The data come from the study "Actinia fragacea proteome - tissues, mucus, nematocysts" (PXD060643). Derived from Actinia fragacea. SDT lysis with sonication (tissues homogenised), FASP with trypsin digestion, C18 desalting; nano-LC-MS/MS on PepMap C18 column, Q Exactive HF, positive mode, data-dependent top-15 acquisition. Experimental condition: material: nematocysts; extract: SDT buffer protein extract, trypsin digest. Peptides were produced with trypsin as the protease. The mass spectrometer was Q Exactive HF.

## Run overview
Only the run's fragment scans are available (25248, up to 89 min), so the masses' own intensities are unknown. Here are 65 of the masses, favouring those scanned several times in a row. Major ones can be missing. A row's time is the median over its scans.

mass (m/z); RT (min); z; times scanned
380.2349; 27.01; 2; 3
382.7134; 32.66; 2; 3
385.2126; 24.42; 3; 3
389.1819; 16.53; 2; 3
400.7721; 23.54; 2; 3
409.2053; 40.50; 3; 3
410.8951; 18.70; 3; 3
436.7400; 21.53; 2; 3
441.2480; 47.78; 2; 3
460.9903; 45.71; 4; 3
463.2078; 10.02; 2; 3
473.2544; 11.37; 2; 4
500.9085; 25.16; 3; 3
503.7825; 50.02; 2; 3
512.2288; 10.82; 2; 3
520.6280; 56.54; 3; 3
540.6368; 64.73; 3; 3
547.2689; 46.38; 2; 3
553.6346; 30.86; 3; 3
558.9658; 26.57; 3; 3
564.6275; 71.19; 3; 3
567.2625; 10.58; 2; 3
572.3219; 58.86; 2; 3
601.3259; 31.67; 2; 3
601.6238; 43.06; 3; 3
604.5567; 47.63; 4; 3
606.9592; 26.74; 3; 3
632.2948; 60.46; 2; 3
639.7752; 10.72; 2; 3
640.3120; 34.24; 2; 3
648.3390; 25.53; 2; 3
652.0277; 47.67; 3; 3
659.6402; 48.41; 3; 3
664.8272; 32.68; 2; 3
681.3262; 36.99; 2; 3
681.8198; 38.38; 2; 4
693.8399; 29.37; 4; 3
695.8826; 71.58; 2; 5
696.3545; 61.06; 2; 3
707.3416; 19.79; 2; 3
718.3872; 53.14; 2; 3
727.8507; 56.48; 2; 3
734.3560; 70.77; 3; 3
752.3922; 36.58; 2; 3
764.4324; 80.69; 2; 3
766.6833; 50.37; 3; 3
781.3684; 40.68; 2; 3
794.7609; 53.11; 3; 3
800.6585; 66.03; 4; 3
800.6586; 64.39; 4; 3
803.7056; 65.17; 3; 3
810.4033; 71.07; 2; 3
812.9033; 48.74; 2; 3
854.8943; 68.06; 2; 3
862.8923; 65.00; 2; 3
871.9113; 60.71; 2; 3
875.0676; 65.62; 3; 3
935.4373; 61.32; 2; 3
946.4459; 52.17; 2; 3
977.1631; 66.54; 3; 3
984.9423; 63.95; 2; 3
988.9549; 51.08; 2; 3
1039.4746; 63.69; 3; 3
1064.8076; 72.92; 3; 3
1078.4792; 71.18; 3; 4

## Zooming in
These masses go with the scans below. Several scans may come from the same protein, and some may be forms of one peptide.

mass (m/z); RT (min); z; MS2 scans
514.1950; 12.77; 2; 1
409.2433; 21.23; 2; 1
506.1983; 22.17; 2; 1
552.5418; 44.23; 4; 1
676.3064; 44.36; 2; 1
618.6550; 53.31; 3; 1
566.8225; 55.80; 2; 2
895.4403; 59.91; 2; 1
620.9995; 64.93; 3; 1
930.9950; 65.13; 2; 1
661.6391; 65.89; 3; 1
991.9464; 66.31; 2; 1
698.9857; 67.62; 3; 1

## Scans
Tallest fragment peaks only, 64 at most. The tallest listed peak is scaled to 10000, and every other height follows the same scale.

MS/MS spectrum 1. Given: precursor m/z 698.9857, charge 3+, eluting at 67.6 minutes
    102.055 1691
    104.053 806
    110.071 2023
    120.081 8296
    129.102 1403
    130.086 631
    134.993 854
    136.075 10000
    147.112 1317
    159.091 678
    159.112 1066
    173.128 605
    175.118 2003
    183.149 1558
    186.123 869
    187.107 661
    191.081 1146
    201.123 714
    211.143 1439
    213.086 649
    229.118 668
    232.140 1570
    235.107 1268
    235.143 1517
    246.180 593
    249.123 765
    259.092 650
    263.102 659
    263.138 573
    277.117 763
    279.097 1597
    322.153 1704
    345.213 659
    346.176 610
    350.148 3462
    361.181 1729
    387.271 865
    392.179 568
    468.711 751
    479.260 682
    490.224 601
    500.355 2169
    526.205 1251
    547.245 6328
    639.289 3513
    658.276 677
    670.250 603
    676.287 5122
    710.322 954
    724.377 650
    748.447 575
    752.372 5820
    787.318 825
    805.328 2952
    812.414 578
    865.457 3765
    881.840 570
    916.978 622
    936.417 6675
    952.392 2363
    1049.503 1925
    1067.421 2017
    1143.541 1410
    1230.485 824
Matched peaks: 175.12 y1+; 232.14 y2+; 361.18 y3+; 490.22 y4+; 547.25 y5+; 676.29 y6+; 805.33 y7+; 952.39 y8+; 1067.42 y9+; 1230.49 y10+; 526.21 b4+; 639.29 b5+; 752.37 b6+; 865.46 b7+; 1143.54 b9+; 658.28 y6-H2O+; 787.32 y7-H2O+; 724.38 a6+; 201.12 int DL-CO; 229.12 int DL; 235.11 int DF-CO; 249.12 int FE-CO; 259.09 int EE; 263.10 int DF; 277.12 int FE; 279.10 int YD; 392.18 int LYD; 479.26 int LHDL; 102.06 immonium E; 110.07 immonium H; 120.08 immonium F; 136.08 immonium Y
Top hit: C[+57.0215]LHDLLLYDFEEGEEGR (0.99)
Source protein: Uncharacterized protein LOC116287358 isoform X1 (LOC116287358, A0A6P8H366, Actinia tenebrosa)

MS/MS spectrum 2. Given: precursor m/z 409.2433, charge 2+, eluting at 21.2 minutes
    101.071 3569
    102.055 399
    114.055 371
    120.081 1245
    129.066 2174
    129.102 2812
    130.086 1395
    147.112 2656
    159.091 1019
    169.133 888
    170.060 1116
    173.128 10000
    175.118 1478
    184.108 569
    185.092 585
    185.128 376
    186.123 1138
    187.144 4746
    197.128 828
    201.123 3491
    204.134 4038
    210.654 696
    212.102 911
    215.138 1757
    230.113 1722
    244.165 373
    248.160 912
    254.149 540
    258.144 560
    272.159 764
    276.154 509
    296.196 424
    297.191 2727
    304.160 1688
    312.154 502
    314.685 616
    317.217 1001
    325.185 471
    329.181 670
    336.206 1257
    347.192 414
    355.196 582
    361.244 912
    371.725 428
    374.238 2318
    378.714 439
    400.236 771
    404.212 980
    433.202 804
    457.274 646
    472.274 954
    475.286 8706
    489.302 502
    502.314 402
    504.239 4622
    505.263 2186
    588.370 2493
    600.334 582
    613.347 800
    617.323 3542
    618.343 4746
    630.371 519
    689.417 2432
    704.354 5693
Matched peaks: 147.11 y1+; 204.13 y2+; 317.22 y3+; 374.24 y4+; 475.29 y5+; 588.37 y6+; 689.42 y7+; 129.07 b2+; 230.11 b3+; 129.10 y1-H2O+; 130.09 y1-NH3+; 186.12 y2-H2O+; 457.27 y5-H2O+; 336.21 y7-H2O++; 371.73 y8-H2O++; 212.10 b3-H2O+; 325.19 b4-H2O+; 101.07 a2+; 400.24 p-H2O++; 254.15 int ITG-H2O; 272.16 int ITG; 329.18 int TGIG
Top hit: GATITGIGK (0.99)
Source protein: Uncharacterized protein LOC116287358 isoform X1 (LOC116287358, A0A6P8H366, Actinia tenebrosa)

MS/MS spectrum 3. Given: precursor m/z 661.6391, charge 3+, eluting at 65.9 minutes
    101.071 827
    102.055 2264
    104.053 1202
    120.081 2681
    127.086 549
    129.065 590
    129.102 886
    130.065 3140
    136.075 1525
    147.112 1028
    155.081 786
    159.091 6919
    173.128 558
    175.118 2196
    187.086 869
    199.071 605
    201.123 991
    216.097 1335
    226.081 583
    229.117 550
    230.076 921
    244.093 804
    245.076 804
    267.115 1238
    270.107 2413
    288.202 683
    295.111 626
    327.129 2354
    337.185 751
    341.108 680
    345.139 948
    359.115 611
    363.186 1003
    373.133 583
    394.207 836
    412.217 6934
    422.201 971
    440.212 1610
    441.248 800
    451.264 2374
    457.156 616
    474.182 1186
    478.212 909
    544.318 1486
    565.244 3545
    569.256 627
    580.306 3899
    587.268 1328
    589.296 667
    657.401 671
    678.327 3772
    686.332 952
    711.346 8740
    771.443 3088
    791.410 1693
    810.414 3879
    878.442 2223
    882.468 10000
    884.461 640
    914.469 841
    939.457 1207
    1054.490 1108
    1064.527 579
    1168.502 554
Matched peaks: 175.12 y1+; 288.20 y2+; 451.26 y3+; 580.31 y4+; 711.35 y5+; 810.41 y6+; 939.46 y7+; 1054.49 y8+; 216.10 b2+; 345.14 b3+; 474.18 b4+; 587.27 b5+; 686.33 b6+; 199.07 b2-NH3+; 327.13 b3-H2O+; 457.16 b4-NH3+; 569.26 b5-H2O+; 373.13 int NEE; 102.06 immonium E; 104.05 immonium M; 136.08 immonium Y
Top hit: TNEELVENDEVMEYLR (0.99)
Source protein: Uncharacterized protein LOC116287358 isoform X1 (LOC116287358, A0A6P8H366, Actinia tenebrosa)
Probable co-eluting peptide: GPDGIPGSSLFFK (2+, m/z 661.35): 147.11 y1+; 155.08 b2+; 270.11 b3+; 440.21 b5+; 441.25 y3+; 882.47 y8+

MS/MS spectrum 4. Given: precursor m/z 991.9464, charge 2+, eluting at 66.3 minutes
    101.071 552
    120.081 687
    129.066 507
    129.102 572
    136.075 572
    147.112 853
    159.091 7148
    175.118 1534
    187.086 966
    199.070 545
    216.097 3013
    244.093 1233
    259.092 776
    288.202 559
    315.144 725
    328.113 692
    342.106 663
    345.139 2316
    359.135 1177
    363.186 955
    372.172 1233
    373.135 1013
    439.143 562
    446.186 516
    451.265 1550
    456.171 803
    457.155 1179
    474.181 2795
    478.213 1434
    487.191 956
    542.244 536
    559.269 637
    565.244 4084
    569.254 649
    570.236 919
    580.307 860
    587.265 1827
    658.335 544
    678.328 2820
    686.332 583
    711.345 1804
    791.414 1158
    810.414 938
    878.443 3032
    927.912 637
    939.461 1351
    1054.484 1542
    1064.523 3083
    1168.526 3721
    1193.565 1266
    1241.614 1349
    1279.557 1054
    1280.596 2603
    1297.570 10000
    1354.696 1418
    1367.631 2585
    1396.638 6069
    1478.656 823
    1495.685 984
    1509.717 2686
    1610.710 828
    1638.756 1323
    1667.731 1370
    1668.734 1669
Same neutral mass as scan 3, at another charge and at about the same time. Shared peaks include that scan's y1+, y2+, y3+, y4+, y5+, y6+, y7+ and y8+.
Matched peaks: 175.12 y1+; 288.20 y2+; 451.27 y3+; 580.31 y4+; 711.35 y5+; 810.41 y6+; 939.46 y7+; 1054.48 y8+; 1168.53 y9+; 1297.57 y10+; 1396.64 y11+; 1509.72 y12+; 1638.76 y13+; 216.10 b2+; 345.14 b3+; 474.18 b4+; 587.27 b5+; 686.33 b6+; 1279.56 y10-H2O+; 199.07 b2-NH3+; 328.11 b3-NH3+; 456.17 b4-H2O+; 457.16 b4-NH3+; 569.25 b5-H2O+; 570.24 b5-NH3+; 446.19 a4+; 559.27 a5+; 658.34 a6+; 244.09 int NE; 259.09 int EE; 372.17 int EEL; 373.14 int NEE; 136.08 immonium Y
Top hit: TNEELVENDEVMEYLR (0.90)
Source protein: Uncharacterized protein LOC116287358 isoform X1 (LOC116287358, A0A6P8H366, Actinia tenebrosa)

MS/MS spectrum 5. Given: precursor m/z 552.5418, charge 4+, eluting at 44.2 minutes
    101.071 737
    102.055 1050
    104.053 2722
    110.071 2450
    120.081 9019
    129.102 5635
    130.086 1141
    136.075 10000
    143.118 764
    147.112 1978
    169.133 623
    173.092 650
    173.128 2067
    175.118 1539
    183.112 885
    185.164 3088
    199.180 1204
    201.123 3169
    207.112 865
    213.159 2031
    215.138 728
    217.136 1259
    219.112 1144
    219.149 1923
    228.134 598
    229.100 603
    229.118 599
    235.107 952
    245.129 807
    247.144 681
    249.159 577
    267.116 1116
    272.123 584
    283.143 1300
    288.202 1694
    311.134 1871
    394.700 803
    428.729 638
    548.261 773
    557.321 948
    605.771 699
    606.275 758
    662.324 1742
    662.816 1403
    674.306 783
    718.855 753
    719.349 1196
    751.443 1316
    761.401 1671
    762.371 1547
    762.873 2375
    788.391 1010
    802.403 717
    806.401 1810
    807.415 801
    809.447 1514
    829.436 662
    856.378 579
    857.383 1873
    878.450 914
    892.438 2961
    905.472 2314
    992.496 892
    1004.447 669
Matched peaks: 147.11 y1+; 751.44 y7+; 245.13 b2+; 129.10 y1-H2O+; 130.09 y1-NH3+; 829.44 b8-H2O+; 217.14 a2+; 104.05 immonium M; 110.07 immonium H; 120.08 immonium F; 136.08 immonium Y
Top hit: FPMIVTASTYAHHPHSVALK (0.60)
Source protein: Uncharacterized protein LOC116287358 isoform X1 (LOC116287358, A0A6P8H366, Actinia tenebrosa), if the peptide is right

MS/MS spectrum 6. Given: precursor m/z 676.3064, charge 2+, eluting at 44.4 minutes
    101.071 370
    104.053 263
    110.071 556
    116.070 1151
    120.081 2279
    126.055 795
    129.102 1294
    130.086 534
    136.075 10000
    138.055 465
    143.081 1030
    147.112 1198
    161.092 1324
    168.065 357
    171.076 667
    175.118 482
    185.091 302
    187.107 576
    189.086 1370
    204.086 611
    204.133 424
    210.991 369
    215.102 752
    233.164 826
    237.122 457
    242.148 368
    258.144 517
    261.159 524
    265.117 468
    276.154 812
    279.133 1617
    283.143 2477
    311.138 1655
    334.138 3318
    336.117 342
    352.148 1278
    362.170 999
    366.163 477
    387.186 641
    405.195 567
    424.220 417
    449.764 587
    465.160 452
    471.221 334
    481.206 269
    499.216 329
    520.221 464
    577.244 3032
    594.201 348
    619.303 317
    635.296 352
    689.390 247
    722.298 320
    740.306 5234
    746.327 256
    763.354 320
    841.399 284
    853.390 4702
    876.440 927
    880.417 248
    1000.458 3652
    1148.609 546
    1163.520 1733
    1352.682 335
Matched peaks: 147.11 y1+; 276.15 y2+; 405.20 y3+; 520.22 y4+; 577.24 y5+; 740.31 y6+; 853.39 y7+; 1000.46 y8+; 1163.52 y9+; 189.09 b2+; 352.15 b3+; 499.22 b4+; 129.10 y1-H2O+; 130.09 y1-NH3+; 258.14 y2-H2O+; 387.19 y3-H2O+; 722.30 y6-H2O+; 171.08 b2-H2O+; 334.14 b3-H2O+; 481.21 b4-H2O+; 161.09 a2+; 471.22 a4+; 233.16 int FL-CO; 237.12 int TY-CO; 261.16 int FL; 265.12 int TY; 283.14 int YF-CO; 311.14 int YF; 336.12 int YGD; 424.22 int YFL; 465.16 int YGDE; 120.08 immonium F; 136.08 immonium Y
Top hit: STYFLYGDEEK (0.99)
Source protein: Uncharacterized protein LOC116287358 isoform X1 (LOC116287358, A0A6P8H366, Actinia tenebrosa)

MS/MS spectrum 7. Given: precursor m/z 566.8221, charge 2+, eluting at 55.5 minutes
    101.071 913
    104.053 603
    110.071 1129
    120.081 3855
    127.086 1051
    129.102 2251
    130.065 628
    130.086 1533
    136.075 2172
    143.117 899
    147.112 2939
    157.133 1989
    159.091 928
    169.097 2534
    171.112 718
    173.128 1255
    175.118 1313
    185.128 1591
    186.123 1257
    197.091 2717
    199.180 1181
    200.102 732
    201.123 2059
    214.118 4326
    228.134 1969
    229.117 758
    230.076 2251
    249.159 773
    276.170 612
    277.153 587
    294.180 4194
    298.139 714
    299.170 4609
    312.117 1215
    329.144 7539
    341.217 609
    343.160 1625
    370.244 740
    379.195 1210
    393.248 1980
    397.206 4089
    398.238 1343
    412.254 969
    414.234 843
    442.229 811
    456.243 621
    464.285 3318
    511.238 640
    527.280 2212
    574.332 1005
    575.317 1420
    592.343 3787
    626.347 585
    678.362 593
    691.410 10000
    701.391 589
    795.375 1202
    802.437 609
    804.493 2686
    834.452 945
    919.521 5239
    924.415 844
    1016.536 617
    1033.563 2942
Matched peaks: 147.11 y1+; 294.18 y2+; 393.25 y3+; 464.29 y4+; 592.34 y5+; 691.41 y6+; 804.49 y7+; 919.52 y8+; 1033.56 y9+; 214.12 b2+; 329.14 b3+; 442.23 b4+; 129.10 y1-H2O+; 130.09 y1-NH3+; 276.17 y2-H2O+; 277.15 y2-NH3+; 575.32 y5-NH3+; 1016.54 y9-NH3+; 197.09 b2-NH3+; 312.12 b3-NH3+; 186.12 a2+; 414.23 a4+; 143.12 int AV-CO; 171.11 int AV; 200.10 int QA; 201.12 int DI-CO; 228.13 int VQ; 229.12 int DI; 230.08 int ND; 299.17 int VQA; 341.22 int IVQ; 343.16 int NDI; 398.24 int VQAV; 412.25 int IVQA; 456.24 int DIVQ; 101.07 immonium Q; 120.08 immonium F
Top hit: VNDIVQAVFK (0.99)
Source protein: Uncharacterized protein LOC116287358 isoform X1 (LOC116287358, A0A6P8H366, Actinia tenebrosa)

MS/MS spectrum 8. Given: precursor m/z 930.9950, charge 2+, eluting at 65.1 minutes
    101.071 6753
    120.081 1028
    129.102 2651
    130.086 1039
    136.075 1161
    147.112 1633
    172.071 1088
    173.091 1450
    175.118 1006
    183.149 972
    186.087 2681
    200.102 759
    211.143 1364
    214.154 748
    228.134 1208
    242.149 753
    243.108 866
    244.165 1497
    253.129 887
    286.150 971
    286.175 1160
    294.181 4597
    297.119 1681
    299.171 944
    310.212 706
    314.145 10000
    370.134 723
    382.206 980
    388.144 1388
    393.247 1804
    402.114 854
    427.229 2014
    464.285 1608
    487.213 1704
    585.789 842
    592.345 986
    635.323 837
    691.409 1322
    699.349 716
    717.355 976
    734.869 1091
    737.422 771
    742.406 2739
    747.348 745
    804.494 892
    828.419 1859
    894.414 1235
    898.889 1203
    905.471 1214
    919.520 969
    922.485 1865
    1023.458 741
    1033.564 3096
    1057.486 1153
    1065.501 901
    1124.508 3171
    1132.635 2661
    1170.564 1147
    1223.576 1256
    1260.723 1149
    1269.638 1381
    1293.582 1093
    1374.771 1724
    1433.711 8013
Compared with scan 7, the neutral mass is about 728.35 Da heavier. Recurring here: scan 7's y2+, y3+, y4+, y5+, y6+, y7+, y8+ and y9+. Moved by the same mass: that scan's b3+ to 1057.49 (b10+ here), b4+ to 1170.56 (b11+ here).
Matched peaks: 147.11 y1+; 294.18 y2+; 393.25 y3+; 464.29 y4+; 592.35 y5+; 691.41 y6+; 804.49 y7+; 919.52 y8+; 1033.56 y9+; 1132.64 y10+; 1260.72 y11+; 1374.77 y12+; 737.42 y13++; 172.07 b2+; 388.14 b4+; 487.21 b5+; 828.42 b8+; 1057.49 b10+; 1170.56 b11+; 585.79 b11++; 1269.64 b12+; 635.32 b12++; 699.35 b13++; 734.87 b14++; 129.10 y1-H2O+; 130.09 y1-NH3+; 370.13 b4-H2O+; 922.49 p-NH3++; 299.17 int VQA; 101.07 immonium Q; 120.08 immonium F
Top hit: GNTDVNKVNDIVQAVFK (0.99)
Source protein: Uncharacterized protein LOC116287358 isoform X1 (LOC116287358, A0A6P8H366, Actinia tenebrosa)
Probable co-eluting peptide: ANQLPLVTEFSDETAPK (2+, m/z 930.47): 186.09 b2+; 244.17 y2+; 314.15 b3+; 427.23 b4+; 747.35 y7+; 894.41 y8+; 1023.46 y9+; 1124.51 y10+; 1223.58 y11+; 1433.71 y13+

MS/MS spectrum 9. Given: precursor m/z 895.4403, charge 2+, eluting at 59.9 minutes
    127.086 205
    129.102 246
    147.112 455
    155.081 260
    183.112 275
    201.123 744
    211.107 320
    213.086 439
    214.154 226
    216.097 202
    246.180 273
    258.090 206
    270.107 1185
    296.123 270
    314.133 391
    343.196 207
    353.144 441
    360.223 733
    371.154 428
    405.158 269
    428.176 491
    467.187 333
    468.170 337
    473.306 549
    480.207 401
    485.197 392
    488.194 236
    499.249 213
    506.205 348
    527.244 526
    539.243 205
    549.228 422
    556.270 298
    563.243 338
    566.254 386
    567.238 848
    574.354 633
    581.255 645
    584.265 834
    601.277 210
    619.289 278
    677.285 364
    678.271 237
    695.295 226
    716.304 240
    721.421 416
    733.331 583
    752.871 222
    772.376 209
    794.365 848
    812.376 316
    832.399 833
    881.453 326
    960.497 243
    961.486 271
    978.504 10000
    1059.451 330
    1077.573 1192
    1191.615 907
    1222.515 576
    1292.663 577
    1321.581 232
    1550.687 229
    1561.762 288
Matched peaks: 147.11 y1+; 246.18 y2+; 360.22 y3+; 473.31 y4+; 574.35 y5+; 721.42 y6+; 881.45 y7+; 978.50 y8+; 1077.57 y9+; 1191.62 y10+; 1292.66 y11+; 752.87 y13++; 1561.76 y14+; 812.38 b8+; 129.10 y1-H2O+; 343.20 y3-NH3+; 960.50 y8-H2O+; 961.49 y8-NH3+; 772.38 y14-H2O++; 211.11 b2-H2O+; 480.21 b5-H2O+; 581.26 b6-H2O+; 695.30 b7-H2O+; 794.37 b8-H2O+; 201.12 a2+; 127.09 int GP-CO; 155.08 int GP; 213.09 int PD; 216.10 int TN; 258.09 int PC[+57.0215]; 270.11 int GPD; 296.12 int PDT-H2O; 314.13 int PDT; 371.15 int GPDT; 405.16 int PC[+57.0215]F; 428.18 int PDTN; 506.21 int PC[+57.0215]FT; 527.24 int PDTNV; 619.29 int PC[+57.0215]FTL; 733.33 int PC[+57.0215]FTLN
Top hit: EVGPDTNVPC[+57.0215]FTLNVK (0.99)
Source protein: Uncharacterized protein LOC116287358 isoform X1 (LOC116287358, A0A6P8H366, Actinia tenebrosa)
Probable co-eluting peptide: QITQVYGFYDEC[+57.0215]LR (2+, m/z 896.42): 1059.45 y8+; 1222.52 y9+; 1321.58 y10+; 1550.69 y12+

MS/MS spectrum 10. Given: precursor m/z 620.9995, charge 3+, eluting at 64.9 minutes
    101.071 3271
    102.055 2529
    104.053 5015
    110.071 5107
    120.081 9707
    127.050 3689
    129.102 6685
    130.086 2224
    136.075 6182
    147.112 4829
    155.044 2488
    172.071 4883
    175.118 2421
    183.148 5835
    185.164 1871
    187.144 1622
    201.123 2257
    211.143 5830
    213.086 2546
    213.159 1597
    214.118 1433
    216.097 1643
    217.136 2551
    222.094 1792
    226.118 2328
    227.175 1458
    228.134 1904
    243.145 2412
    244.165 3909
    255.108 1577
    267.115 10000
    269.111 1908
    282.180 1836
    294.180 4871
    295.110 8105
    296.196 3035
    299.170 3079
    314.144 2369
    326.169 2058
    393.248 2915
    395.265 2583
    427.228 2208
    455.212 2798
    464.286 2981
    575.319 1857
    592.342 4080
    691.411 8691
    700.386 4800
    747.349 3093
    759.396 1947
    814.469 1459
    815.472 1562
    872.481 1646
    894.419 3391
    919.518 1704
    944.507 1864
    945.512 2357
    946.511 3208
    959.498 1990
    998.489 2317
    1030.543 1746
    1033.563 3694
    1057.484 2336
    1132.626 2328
Same neutral mass as scan 8, at another charge and at about the same time. Shared peaks include that scan's y2+, y3+, y4+, y5+, y6+, y8+, y9+ and y10+.
Matched peaks: 147.11 y1+; 294.18 y2+; 393.25 y3+; 464.29 y4+; 592.34 y5+; 691.41 y6+; 919.52 y8+; 1033.56 y9+; 1132.63 y10+; 172.07 b2+; 1057.48 b10+; 129.10 y1-H2O+; 130.09 y1-NH3+; 575.32 y5-NH3+; 155.04 b2-NH3+; 255.11 b3-H2O+; 299.17 int VQA; 101.07 immonium Q; 120.08 immonium F
Top hit: GNTDVNKVNDIVQAVFK (0.99)
Source protein: Uncharacterized protein LOC116287358 isoform X1 (LOC116287358, A0A6P8H366, Actinia tenebrosa)
Probable co-eluting peptide: ANQLPLVTEFSDETAPK (3+, m/z 620.65): 244.17 y2+; 314.14 b3+; 427.23 b4+; 747.35 y7+; 894.42 y8+

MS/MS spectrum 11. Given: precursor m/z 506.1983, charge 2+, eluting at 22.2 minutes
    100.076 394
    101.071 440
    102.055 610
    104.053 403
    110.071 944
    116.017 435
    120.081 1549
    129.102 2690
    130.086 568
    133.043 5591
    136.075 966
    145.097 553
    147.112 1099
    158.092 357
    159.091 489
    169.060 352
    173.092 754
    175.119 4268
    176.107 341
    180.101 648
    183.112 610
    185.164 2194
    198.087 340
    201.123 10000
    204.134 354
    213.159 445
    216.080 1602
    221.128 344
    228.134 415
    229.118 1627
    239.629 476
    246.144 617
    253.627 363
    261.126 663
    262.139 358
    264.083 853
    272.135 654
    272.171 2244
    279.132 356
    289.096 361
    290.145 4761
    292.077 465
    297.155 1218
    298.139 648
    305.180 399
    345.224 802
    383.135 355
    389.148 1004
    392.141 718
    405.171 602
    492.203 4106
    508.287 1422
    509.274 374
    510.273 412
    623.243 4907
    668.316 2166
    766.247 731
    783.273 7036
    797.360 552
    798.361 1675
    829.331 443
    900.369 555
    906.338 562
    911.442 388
Matched peaks: 175.12 y1+; 290.15 y2+; 405.17 y3+; 492.20 y4+; 623.24 y5+; 783.27 y6+; 392.14 y6++; 229.12 b2+; 389.15 b3+; 158.09 y1-NH3+; 272.14 y2-H2O+; 766.25 y6-NH3+; 383.14 y6-H2O++; 201.12 a2+; 264.08 int C[+57.0215]M-CO; 292.08 int C[+57.0215]M; 104.05 immonium M; 133.04 immonium C(cam)
Top hit: DLC[+57.0215]MSDDR (0.99)
Source protein: Uncharacterized protein LOC116287358 isoform X1 (LOC116287358, A0A6P8H366, Actinia tenebrosa)

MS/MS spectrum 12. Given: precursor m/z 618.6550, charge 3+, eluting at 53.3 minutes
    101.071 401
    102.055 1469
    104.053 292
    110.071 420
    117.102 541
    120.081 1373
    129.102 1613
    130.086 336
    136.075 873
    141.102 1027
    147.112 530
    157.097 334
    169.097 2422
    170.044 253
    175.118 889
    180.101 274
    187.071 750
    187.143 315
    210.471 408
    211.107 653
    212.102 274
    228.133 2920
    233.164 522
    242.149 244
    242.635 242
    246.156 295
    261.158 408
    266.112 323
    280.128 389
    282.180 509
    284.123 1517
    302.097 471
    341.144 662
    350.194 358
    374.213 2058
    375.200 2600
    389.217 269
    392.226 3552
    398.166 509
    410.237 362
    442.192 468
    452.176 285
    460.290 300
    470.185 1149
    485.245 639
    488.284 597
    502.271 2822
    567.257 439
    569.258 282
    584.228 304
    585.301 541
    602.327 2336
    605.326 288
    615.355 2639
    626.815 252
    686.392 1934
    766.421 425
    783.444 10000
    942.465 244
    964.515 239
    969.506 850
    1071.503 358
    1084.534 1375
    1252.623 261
Matched peaks: 175.12 y1+; 246.16 y2+; 374.21 y4+; 502.27 y5+; 615.36 y6+; 686.39 y7+; 783.44 y8+; 392.23 y8++; 969.51 y10+; 1084.53 y11+; 1252.62 y13+; 626.82 y13++; 228.13 b2+; 375.20 b3+; 488.28 b4+; 602.33 b5+; 942.47 b9+; 1071.50 b10+; 485.25 y5-NH3+; 766.42 y8-NH3+; 211.11 b2-NH3+; 585.30 b5-NH3+; 460.29 a4+; 141.10 int PA-CO; 169.10 int PA; 187.07 int AD; 212.10 int NP; 233.16 int FI-CO; 242.15 int IQ; 261.16 int FI; 282.18 int PAI; 284.12 int PAD; 302.10 int DGE; 341.14 int PADG; 389.22 int QFI; 398.17 int NPAD; 410.24 int PAIQ; 470.19 int PADGE; 101.07 immonium Q; 102.06 immonium E; 120.08 immonium F
Top hit: VQFINPADGEPAIQGAAR (0.99)
Source protein: Uncharacterized protein LOC116287358 isoform X1 (LOC116287358, A0A6P8H366, Actinia tenebrosa)

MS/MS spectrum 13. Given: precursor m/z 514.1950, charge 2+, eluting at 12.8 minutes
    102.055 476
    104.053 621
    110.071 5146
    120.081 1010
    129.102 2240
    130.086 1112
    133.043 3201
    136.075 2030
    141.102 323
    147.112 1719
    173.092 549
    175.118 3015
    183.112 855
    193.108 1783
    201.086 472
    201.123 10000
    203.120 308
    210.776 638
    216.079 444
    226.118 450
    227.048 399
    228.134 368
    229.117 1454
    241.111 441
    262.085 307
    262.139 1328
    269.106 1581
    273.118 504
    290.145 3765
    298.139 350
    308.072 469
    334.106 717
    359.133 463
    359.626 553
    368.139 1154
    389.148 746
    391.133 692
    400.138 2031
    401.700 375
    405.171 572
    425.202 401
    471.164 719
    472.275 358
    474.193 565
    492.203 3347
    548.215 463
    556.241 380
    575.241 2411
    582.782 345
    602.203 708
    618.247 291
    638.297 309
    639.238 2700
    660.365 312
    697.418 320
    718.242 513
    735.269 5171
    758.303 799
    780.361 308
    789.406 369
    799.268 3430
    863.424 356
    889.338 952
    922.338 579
Against scan 11, the neutral mass is about 15.99 Da heavier. Recurring here: that scan's b2+, b3+, y1+, y2+, y3+ and y4+. Shifted by that mass, divided by the ion's charge: scan 11's y5+ to 639.24, y6+ to 799.27, y6++ to 400.14.
Matched peaks: 175.12 y1+; 290.15 y2+; 405.17 y3+; 492.20 y4+; 639.24 y5+; 799.27 y6+; 400.14 y6++; 229.12 b2+; 389.15 b3+; 273.12 y2-NH3+; 474.19 y4-H2O+; 575.24 y5-CH4SO+; 735.27 y6-CH4SO+; 368.14 y6-CH4SO++; 391.13 y6-H2O++; 201.12 a2+; 308.07 int C[+57.0215]M[+15.9949]; 104.05 immonium M; 133.04 immonium C(cam)
Top hit: DLC[+57.0215]M[+15.9949]SDDR (0.99)
Source protein: Uncharacterized protein LOC116287358 isoform X1 (LOC116287358, A0A6P8H366, Actinia tenebrosa)

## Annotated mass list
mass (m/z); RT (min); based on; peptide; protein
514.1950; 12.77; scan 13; DLC[+57.0215]M[+15.9949]SDDR; Uncharacterized protein LOC116287358 isoform X1 (A0A6P8H366)
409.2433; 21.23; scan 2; GATITGIGK; Uncharacterized protein LOC116287358 isoform X1 (A0A6P8H366)
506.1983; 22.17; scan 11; DLC[+57.0215]MSDDR; Uncharacterized protein LOC116287358 isoform X1 (A0A6P8H366)
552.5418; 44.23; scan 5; FPMIVTASTYAHHPHSVALK (uncertain); Uncharacterized protein LOC116287358 isoform X1 (A0A6P8H366), if the peptide is right
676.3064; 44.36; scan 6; STYFLYGDEEK; Uncharacterized protein LOC116287358 isoform X1 (A0A6P8H366)
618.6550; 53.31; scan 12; VQFINPADGEPAIQGAAR; Uncharacterized protein LOC116287358 isoform X1 (A0A6P8H366)
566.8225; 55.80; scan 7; VNDIVQAVFK; Uncharacterized protein LOC116287358 isoform X1 (A0A6P8H366)
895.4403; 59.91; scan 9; EVGPDTNVPC[+57.0215]FTLNVK; Uncharacterized protein LOC116287358 isoform X1 (A0A6P8H366)
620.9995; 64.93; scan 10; GNTDVNKVNDIVQAVFK; Uncharacterized protein LOC116287358 isoform X1 (A0A6P8H366)
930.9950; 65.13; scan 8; GNTDVNKVNDIVQAVFK; Uncharacterized protein LOC116287358 isoform X1 (A0A6P8H366)
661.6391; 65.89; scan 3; TNEELVENDEVMEYLR; Uncharacterized protein LOC116287358 isoform X1 (A0A6P8H366)
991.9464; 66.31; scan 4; TNEELVENDEVMEYLR; Uncharacterized protein LOC116287358 isoform X1 (A0A6P8H366)
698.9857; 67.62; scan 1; C[+57.0215]LHDLLLYDFEEGEEGR; Uncharacterized protein LOC116287358 isoform X1 (A0A6P8H366)

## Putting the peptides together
- Scans 1, 2, 3, 4, 6, 7, 8, 9, 10, 11, 12 and 13: 9 peptides of Uncharacterized protein LOC116287358 isoform X1 (LOC116287358, A0A6P8H366, Actinia tenebrosa). These scans cover residues 305-313, 568-624, 743-760, 775-791 and 839-849 of its 942 residues. Scan 5 may belong here too.